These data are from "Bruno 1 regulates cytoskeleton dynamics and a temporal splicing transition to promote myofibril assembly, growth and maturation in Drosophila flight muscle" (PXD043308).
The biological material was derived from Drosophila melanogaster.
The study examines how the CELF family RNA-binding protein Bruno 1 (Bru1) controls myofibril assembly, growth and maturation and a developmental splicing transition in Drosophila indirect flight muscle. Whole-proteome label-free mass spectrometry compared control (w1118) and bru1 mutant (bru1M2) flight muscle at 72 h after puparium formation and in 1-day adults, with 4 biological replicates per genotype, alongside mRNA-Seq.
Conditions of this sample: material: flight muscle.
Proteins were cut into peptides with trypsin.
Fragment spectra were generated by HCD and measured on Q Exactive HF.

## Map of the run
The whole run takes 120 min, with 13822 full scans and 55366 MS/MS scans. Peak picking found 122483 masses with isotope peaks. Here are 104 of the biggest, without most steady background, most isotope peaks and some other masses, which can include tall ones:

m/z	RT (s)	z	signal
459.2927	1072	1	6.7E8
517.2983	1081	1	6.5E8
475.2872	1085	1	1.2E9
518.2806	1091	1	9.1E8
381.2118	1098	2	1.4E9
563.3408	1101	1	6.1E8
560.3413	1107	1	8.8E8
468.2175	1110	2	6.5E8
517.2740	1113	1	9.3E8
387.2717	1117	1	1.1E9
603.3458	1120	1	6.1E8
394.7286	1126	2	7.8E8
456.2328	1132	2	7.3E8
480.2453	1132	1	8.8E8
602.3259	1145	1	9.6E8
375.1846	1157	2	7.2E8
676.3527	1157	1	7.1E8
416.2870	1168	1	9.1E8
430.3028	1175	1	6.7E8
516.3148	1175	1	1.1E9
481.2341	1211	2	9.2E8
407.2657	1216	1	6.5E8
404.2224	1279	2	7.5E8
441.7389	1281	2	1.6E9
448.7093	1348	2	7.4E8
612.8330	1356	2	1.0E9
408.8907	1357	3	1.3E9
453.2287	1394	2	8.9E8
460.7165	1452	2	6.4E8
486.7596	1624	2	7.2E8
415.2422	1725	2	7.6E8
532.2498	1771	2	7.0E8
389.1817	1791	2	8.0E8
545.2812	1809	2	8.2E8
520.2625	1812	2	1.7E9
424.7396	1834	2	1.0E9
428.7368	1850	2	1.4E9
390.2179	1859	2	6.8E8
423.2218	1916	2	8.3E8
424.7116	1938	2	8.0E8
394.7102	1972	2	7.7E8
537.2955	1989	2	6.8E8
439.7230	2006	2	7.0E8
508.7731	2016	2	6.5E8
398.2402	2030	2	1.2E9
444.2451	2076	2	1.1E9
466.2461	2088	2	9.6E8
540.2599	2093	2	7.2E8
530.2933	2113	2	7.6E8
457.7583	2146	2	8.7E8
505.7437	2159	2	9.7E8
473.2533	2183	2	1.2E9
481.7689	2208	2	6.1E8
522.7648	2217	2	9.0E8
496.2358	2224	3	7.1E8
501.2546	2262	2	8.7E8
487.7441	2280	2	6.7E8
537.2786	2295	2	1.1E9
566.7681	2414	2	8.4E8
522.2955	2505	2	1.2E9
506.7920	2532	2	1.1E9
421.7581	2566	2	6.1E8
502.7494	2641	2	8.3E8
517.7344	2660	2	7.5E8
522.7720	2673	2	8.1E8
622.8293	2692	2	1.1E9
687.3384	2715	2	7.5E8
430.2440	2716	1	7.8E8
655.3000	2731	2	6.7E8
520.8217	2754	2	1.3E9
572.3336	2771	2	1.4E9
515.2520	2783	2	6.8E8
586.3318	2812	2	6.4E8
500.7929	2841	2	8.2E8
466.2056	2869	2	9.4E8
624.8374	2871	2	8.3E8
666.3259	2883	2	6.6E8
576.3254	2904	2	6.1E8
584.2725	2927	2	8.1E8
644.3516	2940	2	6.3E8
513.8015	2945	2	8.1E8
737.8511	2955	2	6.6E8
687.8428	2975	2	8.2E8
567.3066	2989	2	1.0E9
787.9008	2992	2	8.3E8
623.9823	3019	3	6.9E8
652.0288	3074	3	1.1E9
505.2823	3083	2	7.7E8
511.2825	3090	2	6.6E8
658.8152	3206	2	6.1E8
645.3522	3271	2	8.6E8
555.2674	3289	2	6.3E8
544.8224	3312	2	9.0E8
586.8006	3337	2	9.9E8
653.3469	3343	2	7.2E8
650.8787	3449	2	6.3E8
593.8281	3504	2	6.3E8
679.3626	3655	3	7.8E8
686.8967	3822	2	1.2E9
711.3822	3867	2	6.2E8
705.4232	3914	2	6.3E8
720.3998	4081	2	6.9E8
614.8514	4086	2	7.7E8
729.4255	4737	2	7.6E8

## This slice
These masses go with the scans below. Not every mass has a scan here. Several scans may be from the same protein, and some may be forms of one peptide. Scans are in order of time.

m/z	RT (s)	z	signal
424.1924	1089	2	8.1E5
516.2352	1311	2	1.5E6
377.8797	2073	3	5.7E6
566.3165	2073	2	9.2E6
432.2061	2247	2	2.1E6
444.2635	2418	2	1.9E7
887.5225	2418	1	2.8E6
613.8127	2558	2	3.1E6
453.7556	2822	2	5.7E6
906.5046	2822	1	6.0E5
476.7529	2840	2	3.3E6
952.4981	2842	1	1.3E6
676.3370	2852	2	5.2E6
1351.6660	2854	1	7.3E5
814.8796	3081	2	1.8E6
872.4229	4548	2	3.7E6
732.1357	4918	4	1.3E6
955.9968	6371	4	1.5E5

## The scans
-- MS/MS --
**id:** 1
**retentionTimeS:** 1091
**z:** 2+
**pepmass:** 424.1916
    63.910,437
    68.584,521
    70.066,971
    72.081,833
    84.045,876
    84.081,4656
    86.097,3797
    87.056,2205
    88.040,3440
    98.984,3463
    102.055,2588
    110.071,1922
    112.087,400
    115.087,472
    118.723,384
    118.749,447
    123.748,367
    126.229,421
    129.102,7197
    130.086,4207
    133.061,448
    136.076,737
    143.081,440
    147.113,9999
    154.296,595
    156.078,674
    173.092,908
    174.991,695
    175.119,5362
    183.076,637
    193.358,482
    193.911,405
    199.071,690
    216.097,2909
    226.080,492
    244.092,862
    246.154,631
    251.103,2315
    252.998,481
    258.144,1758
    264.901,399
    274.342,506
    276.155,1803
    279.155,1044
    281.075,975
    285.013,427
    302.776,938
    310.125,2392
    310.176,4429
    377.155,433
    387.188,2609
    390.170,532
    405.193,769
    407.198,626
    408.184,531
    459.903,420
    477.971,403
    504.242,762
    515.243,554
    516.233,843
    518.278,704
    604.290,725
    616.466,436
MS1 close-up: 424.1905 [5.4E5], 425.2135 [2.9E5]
Top candidate: NEAQEEK
Confidence: moderate, 65%
Competing matches: n/a
Source protein: T-complex protein 1 subunit beta (CCT2, Q9W392), if the peptide is right
Labelled peaks: 84.045 (imm(E-18)) | 84.081 (imm(K-17)) | 87.056 (a(1)) | 102.055 (imm(E)) | 129.102 (y(1)-18) | 130.086 (y(1)-17) | 147.113 (y(1)) | 216.097 (a(2)) | 226.080 (b(2)-18) | 244.092 (b(2)) | 258.144 (y(2)-18) | 276.155 (y(2)) | 387.188 (y(3)-18) | 405.193 (y(3)) | 515.243 (y(4)-18) | 516.233 (y(4)-17) | 604.290 (y(5))

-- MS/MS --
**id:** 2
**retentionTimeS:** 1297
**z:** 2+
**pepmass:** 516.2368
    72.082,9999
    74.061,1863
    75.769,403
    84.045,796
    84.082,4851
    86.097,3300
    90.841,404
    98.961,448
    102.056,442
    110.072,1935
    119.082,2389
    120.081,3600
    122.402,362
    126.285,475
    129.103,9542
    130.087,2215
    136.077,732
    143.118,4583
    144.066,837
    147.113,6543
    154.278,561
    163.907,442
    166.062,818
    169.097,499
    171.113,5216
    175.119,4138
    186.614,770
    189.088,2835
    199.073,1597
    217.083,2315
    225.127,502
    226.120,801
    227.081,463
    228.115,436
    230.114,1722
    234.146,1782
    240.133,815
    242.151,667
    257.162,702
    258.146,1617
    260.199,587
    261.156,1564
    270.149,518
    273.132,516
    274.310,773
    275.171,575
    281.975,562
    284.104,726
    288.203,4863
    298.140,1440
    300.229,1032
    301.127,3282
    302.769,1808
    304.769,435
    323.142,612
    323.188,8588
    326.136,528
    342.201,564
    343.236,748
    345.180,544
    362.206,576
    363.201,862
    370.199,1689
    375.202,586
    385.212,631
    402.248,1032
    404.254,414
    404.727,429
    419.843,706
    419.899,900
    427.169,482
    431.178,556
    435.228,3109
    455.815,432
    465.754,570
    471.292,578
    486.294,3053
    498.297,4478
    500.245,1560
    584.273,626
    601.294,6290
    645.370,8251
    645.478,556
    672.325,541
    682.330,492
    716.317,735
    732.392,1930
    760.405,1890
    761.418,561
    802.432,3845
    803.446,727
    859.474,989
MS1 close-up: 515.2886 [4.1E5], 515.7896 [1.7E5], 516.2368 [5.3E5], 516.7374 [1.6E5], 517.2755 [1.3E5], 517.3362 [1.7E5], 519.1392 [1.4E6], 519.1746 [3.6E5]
Top candidate: DTVDPENNK
Confidence: very high, 99%
Competing matches: n/a
Source protein: Chitinase-like protein Idgf4 (Idgf4, Q9W303)
Labelled peaks: 72.082 (imm(V)) | 74.061 (imm(T)) | 84.045 (imm(E-18)) | 84.082 (imm(K-17)) | 102.056 (imm(E)) | 129.103 (y(1)-18) | 130.087 (y(1)-17) | 147.113 (y(1)) | 189.088 (a(2)) | 199.073 (b(2)-18) | 217.083 (b(2)) | 261.156 (y(2)) | 298.140 (b(3)-18) | 375.202 (y(3)) | 431.178 (b(4)) | 584.273 (y(5)-17) | 601.294 (y(5)) | 716.317 (y(6))

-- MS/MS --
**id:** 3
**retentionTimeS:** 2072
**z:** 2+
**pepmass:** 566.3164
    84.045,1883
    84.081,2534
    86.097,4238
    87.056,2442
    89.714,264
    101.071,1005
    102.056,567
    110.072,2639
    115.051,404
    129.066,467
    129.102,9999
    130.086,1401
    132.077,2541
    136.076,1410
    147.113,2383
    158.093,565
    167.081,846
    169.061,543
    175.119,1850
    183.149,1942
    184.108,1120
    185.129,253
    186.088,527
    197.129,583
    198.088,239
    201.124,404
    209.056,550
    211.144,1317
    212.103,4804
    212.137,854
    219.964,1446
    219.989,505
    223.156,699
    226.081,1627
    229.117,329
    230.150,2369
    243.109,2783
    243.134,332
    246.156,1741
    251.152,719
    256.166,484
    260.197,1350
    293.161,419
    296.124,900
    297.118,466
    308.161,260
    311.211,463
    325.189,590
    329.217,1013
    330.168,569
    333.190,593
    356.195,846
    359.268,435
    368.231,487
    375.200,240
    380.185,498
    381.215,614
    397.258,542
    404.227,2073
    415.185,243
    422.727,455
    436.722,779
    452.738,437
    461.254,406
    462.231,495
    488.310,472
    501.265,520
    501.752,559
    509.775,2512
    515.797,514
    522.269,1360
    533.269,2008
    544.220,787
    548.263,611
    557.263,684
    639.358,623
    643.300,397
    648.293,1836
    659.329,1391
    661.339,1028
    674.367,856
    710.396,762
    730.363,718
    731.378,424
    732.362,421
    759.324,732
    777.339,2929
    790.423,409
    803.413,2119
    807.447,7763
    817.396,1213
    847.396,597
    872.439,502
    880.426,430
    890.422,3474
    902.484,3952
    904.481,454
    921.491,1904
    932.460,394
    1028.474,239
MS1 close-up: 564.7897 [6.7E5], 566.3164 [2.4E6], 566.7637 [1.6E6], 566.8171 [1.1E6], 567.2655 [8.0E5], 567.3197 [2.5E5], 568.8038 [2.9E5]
Top candidate: LPNPANQHLK
Confidence: very high, 99%
Competing matches: n/a
Source protein: Chitinase-like protein Idgf4 (Idgf4, Q9W303)
Labelled peaks: 84.045 (imm(Q-17)) | 84.081 (imm(K-17)) | 86.097 (imm(L/I)) | 87.056 (imm(N)) | 101.071 (imm(Q)) | 110.072 (imm(H)) | 129.102 (y(1)-18) | 130.086 (y(1)-17) | 147.113 (y(1)) | 183.149 (a(2)) | 211.144 (b(2)) | 260.197 (y(2)) | 308.161 (b(3)-17) | 325.189 (b(3)) | 397.258 (y(3)) | 404.227 (y(7)(2+)) | 436.722 (b(8)(2+)) | 452.738 (y(8)-17(2+)) | 501.265 (y(9)-17(2+)) | 509.775 (y(9)(2+)) | 639.358 (y(5)) | 661.339 (internal PANQHL) | 710.396 (y(6)) | 790.423 (y(7)-17) | 807.447 (y(7)) | 872.439 (b(8)) | 921.491 (y(8))

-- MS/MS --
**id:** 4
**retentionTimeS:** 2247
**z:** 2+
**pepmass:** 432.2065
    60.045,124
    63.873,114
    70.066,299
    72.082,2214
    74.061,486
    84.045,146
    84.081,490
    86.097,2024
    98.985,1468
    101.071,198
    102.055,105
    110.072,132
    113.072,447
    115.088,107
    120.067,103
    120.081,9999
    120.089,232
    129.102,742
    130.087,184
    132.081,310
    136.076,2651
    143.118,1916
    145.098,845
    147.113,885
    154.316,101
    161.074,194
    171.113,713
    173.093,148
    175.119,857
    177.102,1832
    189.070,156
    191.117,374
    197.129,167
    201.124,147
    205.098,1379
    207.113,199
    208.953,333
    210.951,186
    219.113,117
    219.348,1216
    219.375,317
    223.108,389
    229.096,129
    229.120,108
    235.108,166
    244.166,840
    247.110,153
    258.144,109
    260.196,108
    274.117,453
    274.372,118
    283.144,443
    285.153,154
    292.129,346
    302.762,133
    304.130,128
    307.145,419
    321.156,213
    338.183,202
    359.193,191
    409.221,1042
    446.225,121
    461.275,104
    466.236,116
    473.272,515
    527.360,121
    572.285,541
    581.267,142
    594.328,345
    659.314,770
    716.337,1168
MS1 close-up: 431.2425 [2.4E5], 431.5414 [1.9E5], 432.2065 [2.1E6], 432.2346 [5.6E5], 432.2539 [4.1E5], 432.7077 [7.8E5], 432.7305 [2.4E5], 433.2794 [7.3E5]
Top candidate: FGSYAYR
Confidence: very high, 99%
Competing matches: n/a
Source protein: Chitinase-like protein Idgf4 (Idgf4, Q9W303) (or a close relative)
Labelled peaks: 60.045 (imm(S)) | 120.081 (imm(F)) | 136.076 (imm(Y)) | 175.119 (y(1)) | 177.102 (a(2)) | 205.098 (b(2)) | 207.113 (internal YA-28) | 235.108 (internal YA) | 274.117 (b(3)-18) | 292.129 (b(3)) | 321.156 (y(2)-17) | 338.183 (y(2)) | 409.221 (y(3)) | 572.285 (y(4)) | 659.314 (y(5)) | 716.337 (y(6))

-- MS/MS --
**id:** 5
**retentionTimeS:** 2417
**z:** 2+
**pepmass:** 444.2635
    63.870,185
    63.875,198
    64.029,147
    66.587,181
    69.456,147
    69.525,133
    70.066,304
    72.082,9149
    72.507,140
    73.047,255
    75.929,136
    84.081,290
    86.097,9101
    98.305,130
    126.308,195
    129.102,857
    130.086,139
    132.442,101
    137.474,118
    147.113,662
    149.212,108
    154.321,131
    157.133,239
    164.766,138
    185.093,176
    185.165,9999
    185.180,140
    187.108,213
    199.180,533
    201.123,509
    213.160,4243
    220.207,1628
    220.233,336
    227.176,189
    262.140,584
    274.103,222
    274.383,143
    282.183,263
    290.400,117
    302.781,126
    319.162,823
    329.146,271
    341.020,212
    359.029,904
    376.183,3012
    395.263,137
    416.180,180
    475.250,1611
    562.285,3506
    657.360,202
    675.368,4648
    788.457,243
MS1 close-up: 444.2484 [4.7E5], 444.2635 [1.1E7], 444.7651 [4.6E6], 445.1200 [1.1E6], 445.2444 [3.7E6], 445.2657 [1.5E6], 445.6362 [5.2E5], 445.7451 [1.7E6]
Top candidate: VLLSVGGDK
Confidence: very high, 99%
Competing matches: n/a
Source protein: Chitinase-like protein Idgf4 (Idgf4, Q9W303)
Labelled peaks: 72.082 (imm(V)) | 84.081 (imm(K-17)) | 86.097 (imm(L/I)) | 129.102 (y(1)-18) | 130.086 (y(1)-17) | 147.113 (y(1)) | 185.165 (a(2)) | 187.108 (internal SV) | 199.180 (internal LL-28) | 201.123 (internal LS) | 213.160 (b(2)) | 227.176 (internal LL) | 262.140 (y(2)) | 319.162 (y(3)) | 329.146 (internal VGGD) | 376.183 (y(4)) | 395.263 (b(4)-18) | 475.250 (y(5)) | 562.285 (y(6)) | 657.360 (y(7)-18) | 675.368 (y(7)) | 788.457 (y(8))

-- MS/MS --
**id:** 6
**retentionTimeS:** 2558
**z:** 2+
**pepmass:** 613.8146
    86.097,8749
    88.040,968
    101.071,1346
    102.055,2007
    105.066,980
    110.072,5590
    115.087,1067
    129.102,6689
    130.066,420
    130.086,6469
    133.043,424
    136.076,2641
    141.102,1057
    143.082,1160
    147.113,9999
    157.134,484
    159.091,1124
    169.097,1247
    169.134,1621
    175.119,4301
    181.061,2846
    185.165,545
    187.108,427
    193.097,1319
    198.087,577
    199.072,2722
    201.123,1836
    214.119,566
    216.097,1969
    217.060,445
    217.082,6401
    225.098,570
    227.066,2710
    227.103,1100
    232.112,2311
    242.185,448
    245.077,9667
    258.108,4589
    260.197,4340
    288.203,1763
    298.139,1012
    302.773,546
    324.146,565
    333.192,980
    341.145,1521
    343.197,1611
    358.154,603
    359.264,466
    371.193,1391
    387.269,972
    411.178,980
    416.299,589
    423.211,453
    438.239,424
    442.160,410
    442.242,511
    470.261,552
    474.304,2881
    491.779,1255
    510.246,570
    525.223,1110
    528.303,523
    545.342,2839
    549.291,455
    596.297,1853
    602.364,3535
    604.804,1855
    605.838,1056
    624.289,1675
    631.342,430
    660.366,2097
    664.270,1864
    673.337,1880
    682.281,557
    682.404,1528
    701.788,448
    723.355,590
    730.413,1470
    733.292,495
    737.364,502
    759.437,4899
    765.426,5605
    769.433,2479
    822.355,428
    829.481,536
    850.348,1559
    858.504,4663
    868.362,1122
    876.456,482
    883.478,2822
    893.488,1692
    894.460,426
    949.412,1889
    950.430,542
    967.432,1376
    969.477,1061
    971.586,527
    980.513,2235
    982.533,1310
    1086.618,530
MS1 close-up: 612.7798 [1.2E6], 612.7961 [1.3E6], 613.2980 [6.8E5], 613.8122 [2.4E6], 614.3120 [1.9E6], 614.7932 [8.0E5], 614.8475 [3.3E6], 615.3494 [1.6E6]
Top candidate: EDVNSHWVIK
Confidence: very high, 99%
Competing matches: n/a
Source protein: GH21273p (BEST:LD29996, Q9VNA3)
Labelled peaks: 86.097 (imm(L/I)) | 88.040 (imm(D)) | 102.055 (a(1)) | 110.072 (imm(H)) | 129.102 (y(1)-18) | 130.086 (y(1)-17) | 147.113 (y(1)) | 159.091 (imm(W)) | 214.119 (internal VN) | 217.082 (a(2)) | 225.098 (internal SH) | 227.066 (b(2)-18) | 242.185 (y(2)-18) | 245.077 (b(2)) | 260.197 (y(2)) | 324.146 (internal HW) | 333.192 (y(5)-17(2+)) | 359.264 (y(3)) | 411.178 (internal SHW) | 423.211 (internal HWV) | 442.242 (y(7)(2+)) | 491.779 (y(8)(2+)) | 510.246 (internal SHWV) | 525.223 (internal NSHW) | 545.342 (y(4)) | 549.291 (y(9)(2+)) | 604.804 (prec-18(2+)) | 664.270 (b(6)-18) | 682.281 (b(6)) | 682.404 (y(5)) | 769.433 (y(6)) | 850.348 (b(7)-18) | 868.362 (b(7)) | 883.478 (y(7)) | 949.412 (b(8)-18) | 967.432 (b(8)) | 982.533 (y(8))

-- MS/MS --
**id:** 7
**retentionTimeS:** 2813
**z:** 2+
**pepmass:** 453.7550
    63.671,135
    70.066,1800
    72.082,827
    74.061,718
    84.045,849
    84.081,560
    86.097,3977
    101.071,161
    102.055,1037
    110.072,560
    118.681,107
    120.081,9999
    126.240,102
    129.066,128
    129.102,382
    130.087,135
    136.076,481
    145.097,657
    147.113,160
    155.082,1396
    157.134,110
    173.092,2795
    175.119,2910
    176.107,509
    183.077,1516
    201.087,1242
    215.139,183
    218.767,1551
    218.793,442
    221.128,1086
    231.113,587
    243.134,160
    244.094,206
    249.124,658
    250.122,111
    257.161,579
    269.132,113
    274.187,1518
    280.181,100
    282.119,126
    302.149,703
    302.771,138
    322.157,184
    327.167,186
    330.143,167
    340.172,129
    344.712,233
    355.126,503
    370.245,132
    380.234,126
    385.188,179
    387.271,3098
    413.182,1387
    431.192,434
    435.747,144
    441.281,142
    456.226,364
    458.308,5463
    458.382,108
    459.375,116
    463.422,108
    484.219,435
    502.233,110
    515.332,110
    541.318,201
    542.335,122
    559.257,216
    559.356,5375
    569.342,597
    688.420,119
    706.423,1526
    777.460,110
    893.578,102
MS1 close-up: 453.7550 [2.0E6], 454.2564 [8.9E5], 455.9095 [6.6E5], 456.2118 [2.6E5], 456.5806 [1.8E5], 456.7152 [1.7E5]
Top candidate: EAFTALVR
Confidence: very high, 99%
Competing matches: n/a
Source protein: Chitinase-like protein Idgf4 (Idgf4, Q9W303)
Labelled peaks: 72.082 (imm(V)) | 74.061 (imm(T)) | 84.045 (imm(E-18)) | 86.097 (imm(L/I)) | 102.055 (a(1)) | 120.081 (imm(F)) | 173.092 (a(2)) | 175.119 (y(1)) | 183.077 (b(2)-18) | 201.087 (b(2)) | 221.128 (internal FT-28) | 231.113 (internal FT-18) | 249.124 (internal FT) | 257.161 (y(2)-17) | 274.187 (y(2)) | 280.181 (y(5)(2+)) | 330.143 (b(3)-18) | 344.712 (y(6)-18(2+)) | 370.245 (y(3)-17) | 387.271 (y(3)) | 431.192 (b(4)-18) | 441.281 (y(4)-17) | 458.308 (y(4)) | 502.233 (b(5)-18) | 542.335 (y(5)-17) | 559.356 (y(5)) | 688.420 (y(6)-18) | 706.423 (y(6)) | 777.460 (y(7))

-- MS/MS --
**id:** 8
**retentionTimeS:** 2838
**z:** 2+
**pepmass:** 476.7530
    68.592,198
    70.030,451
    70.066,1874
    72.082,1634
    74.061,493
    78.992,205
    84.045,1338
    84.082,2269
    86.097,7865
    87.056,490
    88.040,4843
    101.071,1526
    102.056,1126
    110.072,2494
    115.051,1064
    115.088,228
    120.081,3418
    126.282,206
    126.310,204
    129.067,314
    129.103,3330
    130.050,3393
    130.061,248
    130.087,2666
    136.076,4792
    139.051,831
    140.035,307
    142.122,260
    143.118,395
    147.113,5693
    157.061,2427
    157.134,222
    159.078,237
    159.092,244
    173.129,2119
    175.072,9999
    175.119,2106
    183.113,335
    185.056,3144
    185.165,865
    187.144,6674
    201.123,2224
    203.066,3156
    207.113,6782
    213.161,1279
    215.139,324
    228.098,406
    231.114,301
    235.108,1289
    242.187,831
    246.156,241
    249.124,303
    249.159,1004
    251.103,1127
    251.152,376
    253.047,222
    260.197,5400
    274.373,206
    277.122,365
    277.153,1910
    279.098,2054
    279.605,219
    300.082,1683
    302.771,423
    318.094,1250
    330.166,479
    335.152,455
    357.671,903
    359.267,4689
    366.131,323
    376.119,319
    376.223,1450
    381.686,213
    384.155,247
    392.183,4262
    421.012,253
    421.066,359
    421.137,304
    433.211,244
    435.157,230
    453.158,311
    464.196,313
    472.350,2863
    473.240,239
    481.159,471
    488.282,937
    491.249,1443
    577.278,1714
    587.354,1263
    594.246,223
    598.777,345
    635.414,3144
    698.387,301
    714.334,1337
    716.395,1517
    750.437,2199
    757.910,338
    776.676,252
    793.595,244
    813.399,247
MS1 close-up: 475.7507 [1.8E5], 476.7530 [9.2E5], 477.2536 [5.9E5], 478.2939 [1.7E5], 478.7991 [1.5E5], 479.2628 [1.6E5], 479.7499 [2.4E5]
Top candidate: DSDYIVLK
Confidence: very high, 99%
Competing matches: n/a
Source protein: Cytochrome c oxidase assembly factor 7 homolog (Coa7, Q9W5N0)
Labelled peaks: 72.082 (imm(V)) | 84.082 (imm(K-17)) | 86.097 (imm(L/I)) | 88.040 (a(1)) | 129.103 (y(1)-18) | 130.087 (y(1)-17) | 136.076 (imm(Y)) | 147.113 (y(1)) | 175.072 (a(2)) | 185.056 (b(2)-18) | 185.165 (internal IV-28) | 203.066 (b(2)) | 213.161 (internal IV) | 242.187 (y(2)-18) | 249.159 (internal YI-28) | 251.103 (internal DY-28) | 260.197 (y(2)) | 277.153 (internal YI) | 279.098 (internal DY) | 300.082 (b(3)-18) | 318.094 (b(3)) | 359.267 (y(3)) | 366.131 (internal SDY) | 376.223 (internal YIV) | 392.183 (internal DYI) | 472.350 (y(4)) | 481.159 (b(4)) | 491.249 (internal DYIV) | 594.246 (b(5)) | 635.414 (y(5)) | 750.437 (y(6))

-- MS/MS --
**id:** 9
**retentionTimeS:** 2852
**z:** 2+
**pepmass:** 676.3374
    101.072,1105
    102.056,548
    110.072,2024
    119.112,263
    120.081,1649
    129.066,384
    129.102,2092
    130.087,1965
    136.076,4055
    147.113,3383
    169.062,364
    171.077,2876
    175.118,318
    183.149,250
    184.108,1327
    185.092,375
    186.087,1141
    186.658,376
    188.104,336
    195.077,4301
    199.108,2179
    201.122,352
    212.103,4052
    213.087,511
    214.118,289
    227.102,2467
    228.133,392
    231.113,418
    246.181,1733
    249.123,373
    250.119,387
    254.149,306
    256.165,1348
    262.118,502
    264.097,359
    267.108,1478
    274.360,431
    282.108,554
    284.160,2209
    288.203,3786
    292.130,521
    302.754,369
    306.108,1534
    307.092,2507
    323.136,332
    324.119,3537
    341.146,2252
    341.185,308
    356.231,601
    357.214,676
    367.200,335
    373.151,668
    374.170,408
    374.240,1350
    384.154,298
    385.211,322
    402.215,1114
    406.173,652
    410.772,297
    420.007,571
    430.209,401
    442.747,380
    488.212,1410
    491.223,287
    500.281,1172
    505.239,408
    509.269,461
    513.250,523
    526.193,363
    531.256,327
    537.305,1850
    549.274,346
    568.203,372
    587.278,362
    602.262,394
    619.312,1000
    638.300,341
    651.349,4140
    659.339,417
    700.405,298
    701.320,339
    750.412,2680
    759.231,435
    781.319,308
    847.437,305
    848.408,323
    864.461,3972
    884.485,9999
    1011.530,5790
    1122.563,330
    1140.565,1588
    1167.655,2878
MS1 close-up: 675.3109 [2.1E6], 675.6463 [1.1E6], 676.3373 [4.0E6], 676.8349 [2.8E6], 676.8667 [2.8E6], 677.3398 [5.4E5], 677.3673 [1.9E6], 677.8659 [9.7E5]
Top candidate: NPEFNVNYQVK
Confidence: very high, 99%
Competing matches: n/a
Source protein: Chitinase-like protein Idgf4 (Idgf4, Q9W303)
Labelled peaks: 101.072 (imm(Q)) | 102.056 (imm(E)) | 120.081 (imm(F)) | 129.102 (y(1)-18) | 130.087 (y(1)-17) | 136.076 (imm(Y)) | 147.113 (y(1)) | 184.108 (a(2)) | 195.077 (b(2)-17) | 199.108 (internal PE-28) | 212.103 (b(2)) | 214.118 (internal NV) | 227.102 (internal PE) | 228.133 (internal QV) | 246.181 (y(2)) | 262.118 (internal FN) | 292.130 (internal YQ) | 323.136 (b(3)-18) | 324.119 (b(3)-17) | 341.146 (b(3)) | 356.231 (y(3)-18) | 357.214 (y(3)-17) | 367.200 (y(6)-17(2+)) | 374.170 (internal PEF) | 374.240 (y(3)) | 406.173 (internal NYQ) | 488.212 (b(4)) | 491.223 (internal NVNY) | 505.239 (internal VNYQ) | 537.305 (y(4)) | 602.262 (b(5)) | 619.312 (y(10)(2+)) | 651.349 (y(5)) | 701.320 (b(6)) | 750.412 (y(6)) | 847.437 (y(7)-17) | 864.461 (y(7)) | 1011.530 (y(8)) | 1122.563 (y(9)-18) | 1140.565 (y(9))

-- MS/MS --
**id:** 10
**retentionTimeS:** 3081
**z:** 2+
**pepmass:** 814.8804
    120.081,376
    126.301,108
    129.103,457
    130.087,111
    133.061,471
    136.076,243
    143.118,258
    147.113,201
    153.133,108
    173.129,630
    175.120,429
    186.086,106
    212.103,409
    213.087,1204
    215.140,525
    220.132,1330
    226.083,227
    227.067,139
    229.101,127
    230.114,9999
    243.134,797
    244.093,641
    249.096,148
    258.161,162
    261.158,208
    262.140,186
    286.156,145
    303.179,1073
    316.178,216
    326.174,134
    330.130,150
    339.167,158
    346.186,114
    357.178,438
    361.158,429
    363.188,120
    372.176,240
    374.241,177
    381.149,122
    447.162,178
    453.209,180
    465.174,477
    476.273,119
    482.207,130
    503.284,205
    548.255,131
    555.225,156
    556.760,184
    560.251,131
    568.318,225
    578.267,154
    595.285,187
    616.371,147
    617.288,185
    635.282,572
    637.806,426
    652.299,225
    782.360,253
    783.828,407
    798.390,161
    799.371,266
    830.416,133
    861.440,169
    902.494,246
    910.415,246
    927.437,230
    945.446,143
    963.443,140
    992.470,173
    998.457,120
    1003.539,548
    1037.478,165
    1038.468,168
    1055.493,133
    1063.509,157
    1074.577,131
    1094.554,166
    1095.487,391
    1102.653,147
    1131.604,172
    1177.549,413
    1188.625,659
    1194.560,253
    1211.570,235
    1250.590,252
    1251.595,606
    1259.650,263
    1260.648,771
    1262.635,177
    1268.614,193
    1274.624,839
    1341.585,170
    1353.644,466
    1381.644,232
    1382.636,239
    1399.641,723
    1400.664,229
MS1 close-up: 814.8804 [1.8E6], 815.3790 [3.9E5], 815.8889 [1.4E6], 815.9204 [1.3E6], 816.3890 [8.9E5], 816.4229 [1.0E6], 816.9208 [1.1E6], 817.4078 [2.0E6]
Top candidate: QHDTLGFQQGVGMPN
Confidence: very high, 98%
Competing matches: n/a
Source protein: Cytochrome c oxidase assembly factor 7 homolog (Coa7, Q9W5N0)
Labelled peaks: 120.081 (imm(F)) | 133.061 (y(1)) | 186.086 (internal QG) | 212.103 (y(2)-18) | 213.087 (y(2)-17) | 215.140 (internal TL) | 229.101 (internal MP) | 230.114 (y(2)) | 249.096 (b(2)-17) | 361.158 (y(3)) | 381.149 (b(3)) | 465.174 (b(4)-17) | 482.207 (b(4)) | 548.255 (b(10)-17(2+)) | 556.760 (b(10)(2+)) | 578.267 (b(5)-17) | 595.285 (b(5)) | 635.282 (b(6)-17) | 652.299 (b(6)) | 782.360 (b(7)-17) | 799.371 (b(7)) | 910.415 (b(8)-17) | 927.437 (b(8)) | 1037.478 (b(9)-18) | 1038.468 (b(9)-17) | 1055.493 (b(9)) | 1095.487 (b(10)-17) | 1194.560 (b(11)-17) | 1211.570 (b(11)) | 1250.590 (b(12)-18) | 1251.595 (b(12)-17) | 1268.614 (b(12)) | 1381.644 (b(13)-18) | 1382.636 (b(13)-17) | 1399.641 (b(13))

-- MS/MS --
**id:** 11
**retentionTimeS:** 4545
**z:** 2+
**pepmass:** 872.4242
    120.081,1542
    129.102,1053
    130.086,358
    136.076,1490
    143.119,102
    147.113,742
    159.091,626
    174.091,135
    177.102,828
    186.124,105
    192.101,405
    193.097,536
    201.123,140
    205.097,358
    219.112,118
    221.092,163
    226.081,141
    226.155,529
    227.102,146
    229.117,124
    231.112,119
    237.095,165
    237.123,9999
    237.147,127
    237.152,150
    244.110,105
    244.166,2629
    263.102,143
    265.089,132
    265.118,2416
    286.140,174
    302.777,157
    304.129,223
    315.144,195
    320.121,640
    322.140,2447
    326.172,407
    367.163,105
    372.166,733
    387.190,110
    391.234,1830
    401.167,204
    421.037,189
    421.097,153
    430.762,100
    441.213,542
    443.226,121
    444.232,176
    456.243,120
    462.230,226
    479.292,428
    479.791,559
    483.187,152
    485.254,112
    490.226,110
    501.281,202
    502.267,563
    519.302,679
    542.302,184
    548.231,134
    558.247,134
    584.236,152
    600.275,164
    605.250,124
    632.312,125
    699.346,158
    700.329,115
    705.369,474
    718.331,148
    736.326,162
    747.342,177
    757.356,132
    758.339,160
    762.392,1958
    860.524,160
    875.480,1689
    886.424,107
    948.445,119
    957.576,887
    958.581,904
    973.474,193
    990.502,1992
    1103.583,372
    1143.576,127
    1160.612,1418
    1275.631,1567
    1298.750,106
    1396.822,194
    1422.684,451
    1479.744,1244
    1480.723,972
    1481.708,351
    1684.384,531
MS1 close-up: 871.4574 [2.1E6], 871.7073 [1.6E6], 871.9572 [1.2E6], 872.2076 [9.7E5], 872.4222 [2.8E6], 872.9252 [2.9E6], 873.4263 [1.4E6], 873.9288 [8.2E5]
Top candidate: TYGFDGLDLGWQFPK
Confidence: very high, 98%
Competing matches: n/a
Source protein: Chitinase-like protein Idgf4 (Idgf4, Q9W303)
Labelled peaks: 120.081 (imm(F)) | 129.102 (y(1)-18) | 130.086 (y(1)-17) | 136.076 (imm(Y)) | 147.113 (y(1)) | 159.091 (imm(W)) | 177.102 (internal GF-28) | 193.097 (internal YG-28) | 201.123 (internal LD-28) | 205.097 (internal GF) | 221.092 (internal YG) | 226.155 (y(2)-18) | 229.117 (internal LD) | 237.123 (a(2)) | 244.110 (internal GW) | 244.166 (y(2)) | 263.102 (internal FD) | 265.118 (b(2)) | 286.140 (internal DGL) | 304.129 (b(3)-18) | 315.144 (internal WQ) | 322.140 (b(3)) | 372.166 (internal GWQ) | 391.234 (y(3)) | 401.167 (internal DGLD) | 483.187 (internal YGFD) | 485.254 (internal LGWQ) | 501.281 (y(4)-18) | 502.267 (y(4)-17) | 584.236 (b(5)) | 705.369 (y(5)) | 736.326 (b(7)-18) | 762.392 (y(6)) | 875.480 (y(7)) | 973.474 (y(8)-17) | 990.502 (y(8)) | 1103.583 (y(9)) | 1143.576 (y(10)-17) | 1160.612 (y(10)) | 1275.631 (y(11)) | 1479.744 (y(13))

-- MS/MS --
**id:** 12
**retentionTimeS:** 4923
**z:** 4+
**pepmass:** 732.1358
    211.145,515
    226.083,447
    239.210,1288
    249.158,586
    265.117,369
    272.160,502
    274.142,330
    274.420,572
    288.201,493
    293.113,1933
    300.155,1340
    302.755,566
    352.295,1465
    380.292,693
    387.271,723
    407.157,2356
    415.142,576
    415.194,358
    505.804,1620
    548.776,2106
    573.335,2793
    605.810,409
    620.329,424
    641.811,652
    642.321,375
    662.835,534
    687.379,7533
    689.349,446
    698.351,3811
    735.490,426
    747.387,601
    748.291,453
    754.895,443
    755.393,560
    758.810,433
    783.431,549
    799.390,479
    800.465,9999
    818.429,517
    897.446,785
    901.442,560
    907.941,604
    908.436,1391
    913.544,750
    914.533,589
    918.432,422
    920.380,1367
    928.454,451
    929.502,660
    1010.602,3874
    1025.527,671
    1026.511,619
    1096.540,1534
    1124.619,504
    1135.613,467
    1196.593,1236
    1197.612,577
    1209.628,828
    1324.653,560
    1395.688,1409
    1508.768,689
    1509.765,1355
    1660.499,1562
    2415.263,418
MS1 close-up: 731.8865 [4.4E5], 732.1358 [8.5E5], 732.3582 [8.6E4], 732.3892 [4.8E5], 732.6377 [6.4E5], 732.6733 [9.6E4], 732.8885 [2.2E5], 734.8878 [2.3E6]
Top candidate: none found

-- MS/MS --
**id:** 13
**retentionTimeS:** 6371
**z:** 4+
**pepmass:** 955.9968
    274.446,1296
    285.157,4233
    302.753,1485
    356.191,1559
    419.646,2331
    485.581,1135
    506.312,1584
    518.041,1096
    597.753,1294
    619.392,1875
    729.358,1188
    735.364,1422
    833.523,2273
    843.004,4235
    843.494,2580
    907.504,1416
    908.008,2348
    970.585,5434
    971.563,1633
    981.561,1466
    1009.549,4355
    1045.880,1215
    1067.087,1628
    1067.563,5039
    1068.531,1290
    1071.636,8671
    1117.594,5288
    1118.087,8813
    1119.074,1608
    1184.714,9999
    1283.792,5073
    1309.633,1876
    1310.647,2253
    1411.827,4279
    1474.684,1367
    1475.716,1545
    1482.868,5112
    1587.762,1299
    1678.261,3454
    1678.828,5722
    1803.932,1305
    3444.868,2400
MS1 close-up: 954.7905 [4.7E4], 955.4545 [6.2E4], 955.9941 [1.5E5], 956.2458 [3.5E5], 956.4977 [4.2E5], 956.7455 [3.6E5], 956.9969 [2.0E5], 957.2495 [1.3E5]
Top candidate: GLNAAELTSHTMTFLTDGFETTAQVLTHTLLFLAR
Confidence: very high, 99%
Competing matches: n/a
Source protein: Probable cytochrome P450 28d1 (Cyp28d1, Q9VMT5)
Labelled peaks: 285.157 (b(3)) | 356.191 (b(4)) | 506.312 (y(4)) | 619.392 (y(5)) | 833.523 (y(7)) | 843.004 (y(15)(2+)) | 907.504 (y(16)(2+)) | 908.008 (y(16)(2+) iso1) | 970.585 (y(8)) | 1009.549 (y(18)(2+)) | 1067.087 (y(19)(2+)) | 1071.636 (y(9)) | 1117.594 (y(20)(2+)) | 1118.087 (y(20)(2+) iso1) | 1184.714 (y(10)) | 1283.792 (y(11)) | 1309.633 (b(13)-18) | 1310.647 (b(13)-18 iso1) | 1411.827 (y(12)) | 1474.684 (b(14)) | 1482.868 (y(13)) | 1587.762 (b(15))

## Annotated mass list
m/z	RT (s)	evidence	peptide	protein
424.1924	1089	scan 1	NEAQEEK (uncertain)	CCT2, if the peptide is right
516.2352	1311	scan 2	DTVDPENNK	Idgf4
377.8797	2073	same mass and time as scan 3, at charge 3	LPNPANQHLK	Idgf4
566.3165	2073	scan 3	LPNPANQHLK	Idgf4
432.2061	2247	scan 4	FGSYAYR	Idgf4 (or a close relative)
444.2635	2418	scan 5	VLLSVGGDK	Idgf4
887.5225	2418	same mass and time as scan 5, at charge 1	VLLSVGGDK	Idgf4
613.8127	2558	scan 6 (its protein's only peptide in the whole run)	EDVNSHWVIK	GH21273p (Q9VNA3) (rests on one peptide)
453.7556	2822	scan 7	EAFTALVR	Idgf4
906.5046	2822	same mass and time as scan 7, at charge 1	EAFTALVR	Idgf4
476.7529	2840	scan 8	DSDYIVLK	Coa7
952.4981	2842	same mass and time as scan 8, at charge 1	DSDYIVLK	Coa7
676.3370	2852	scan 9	NPEFNVNYQVK	Idgf4
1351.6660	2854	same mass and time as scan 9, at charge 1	NPEFNVNYQVK	Idgf4
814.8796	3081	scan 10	QHDTLGFQQGVGMPN	Coa7
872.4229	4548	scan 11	TYGFDGLDLGWQFPK	Idgf4
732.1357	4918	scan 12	unlabelled	-
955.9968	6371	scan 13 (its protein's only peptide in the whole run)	GLNAAELTSHTMTFLTDGFETTAQVLTHTLLFLAR	Cyp28d1 (rests on one peptide)

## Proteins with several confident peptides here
- Scans 2, 3, 4, 5, 7, 9 and 11: 7 peptides of Chitinase-like protein Idgf4 (Idgf4, Q9W303). These scans cover residues 104-121, 145-159, 195-202, 271-281, 346-355 and 371-377 of its 442 residues. 1 of the peptides could also come from a close relative.
- Scans 8 and 10: 2 peptides of Cytochrome c oxidase assembly factor 7 homolog (Coa7, Q9W5N0). These scans cover residues 187-194 and 252-266 of its 266 residues.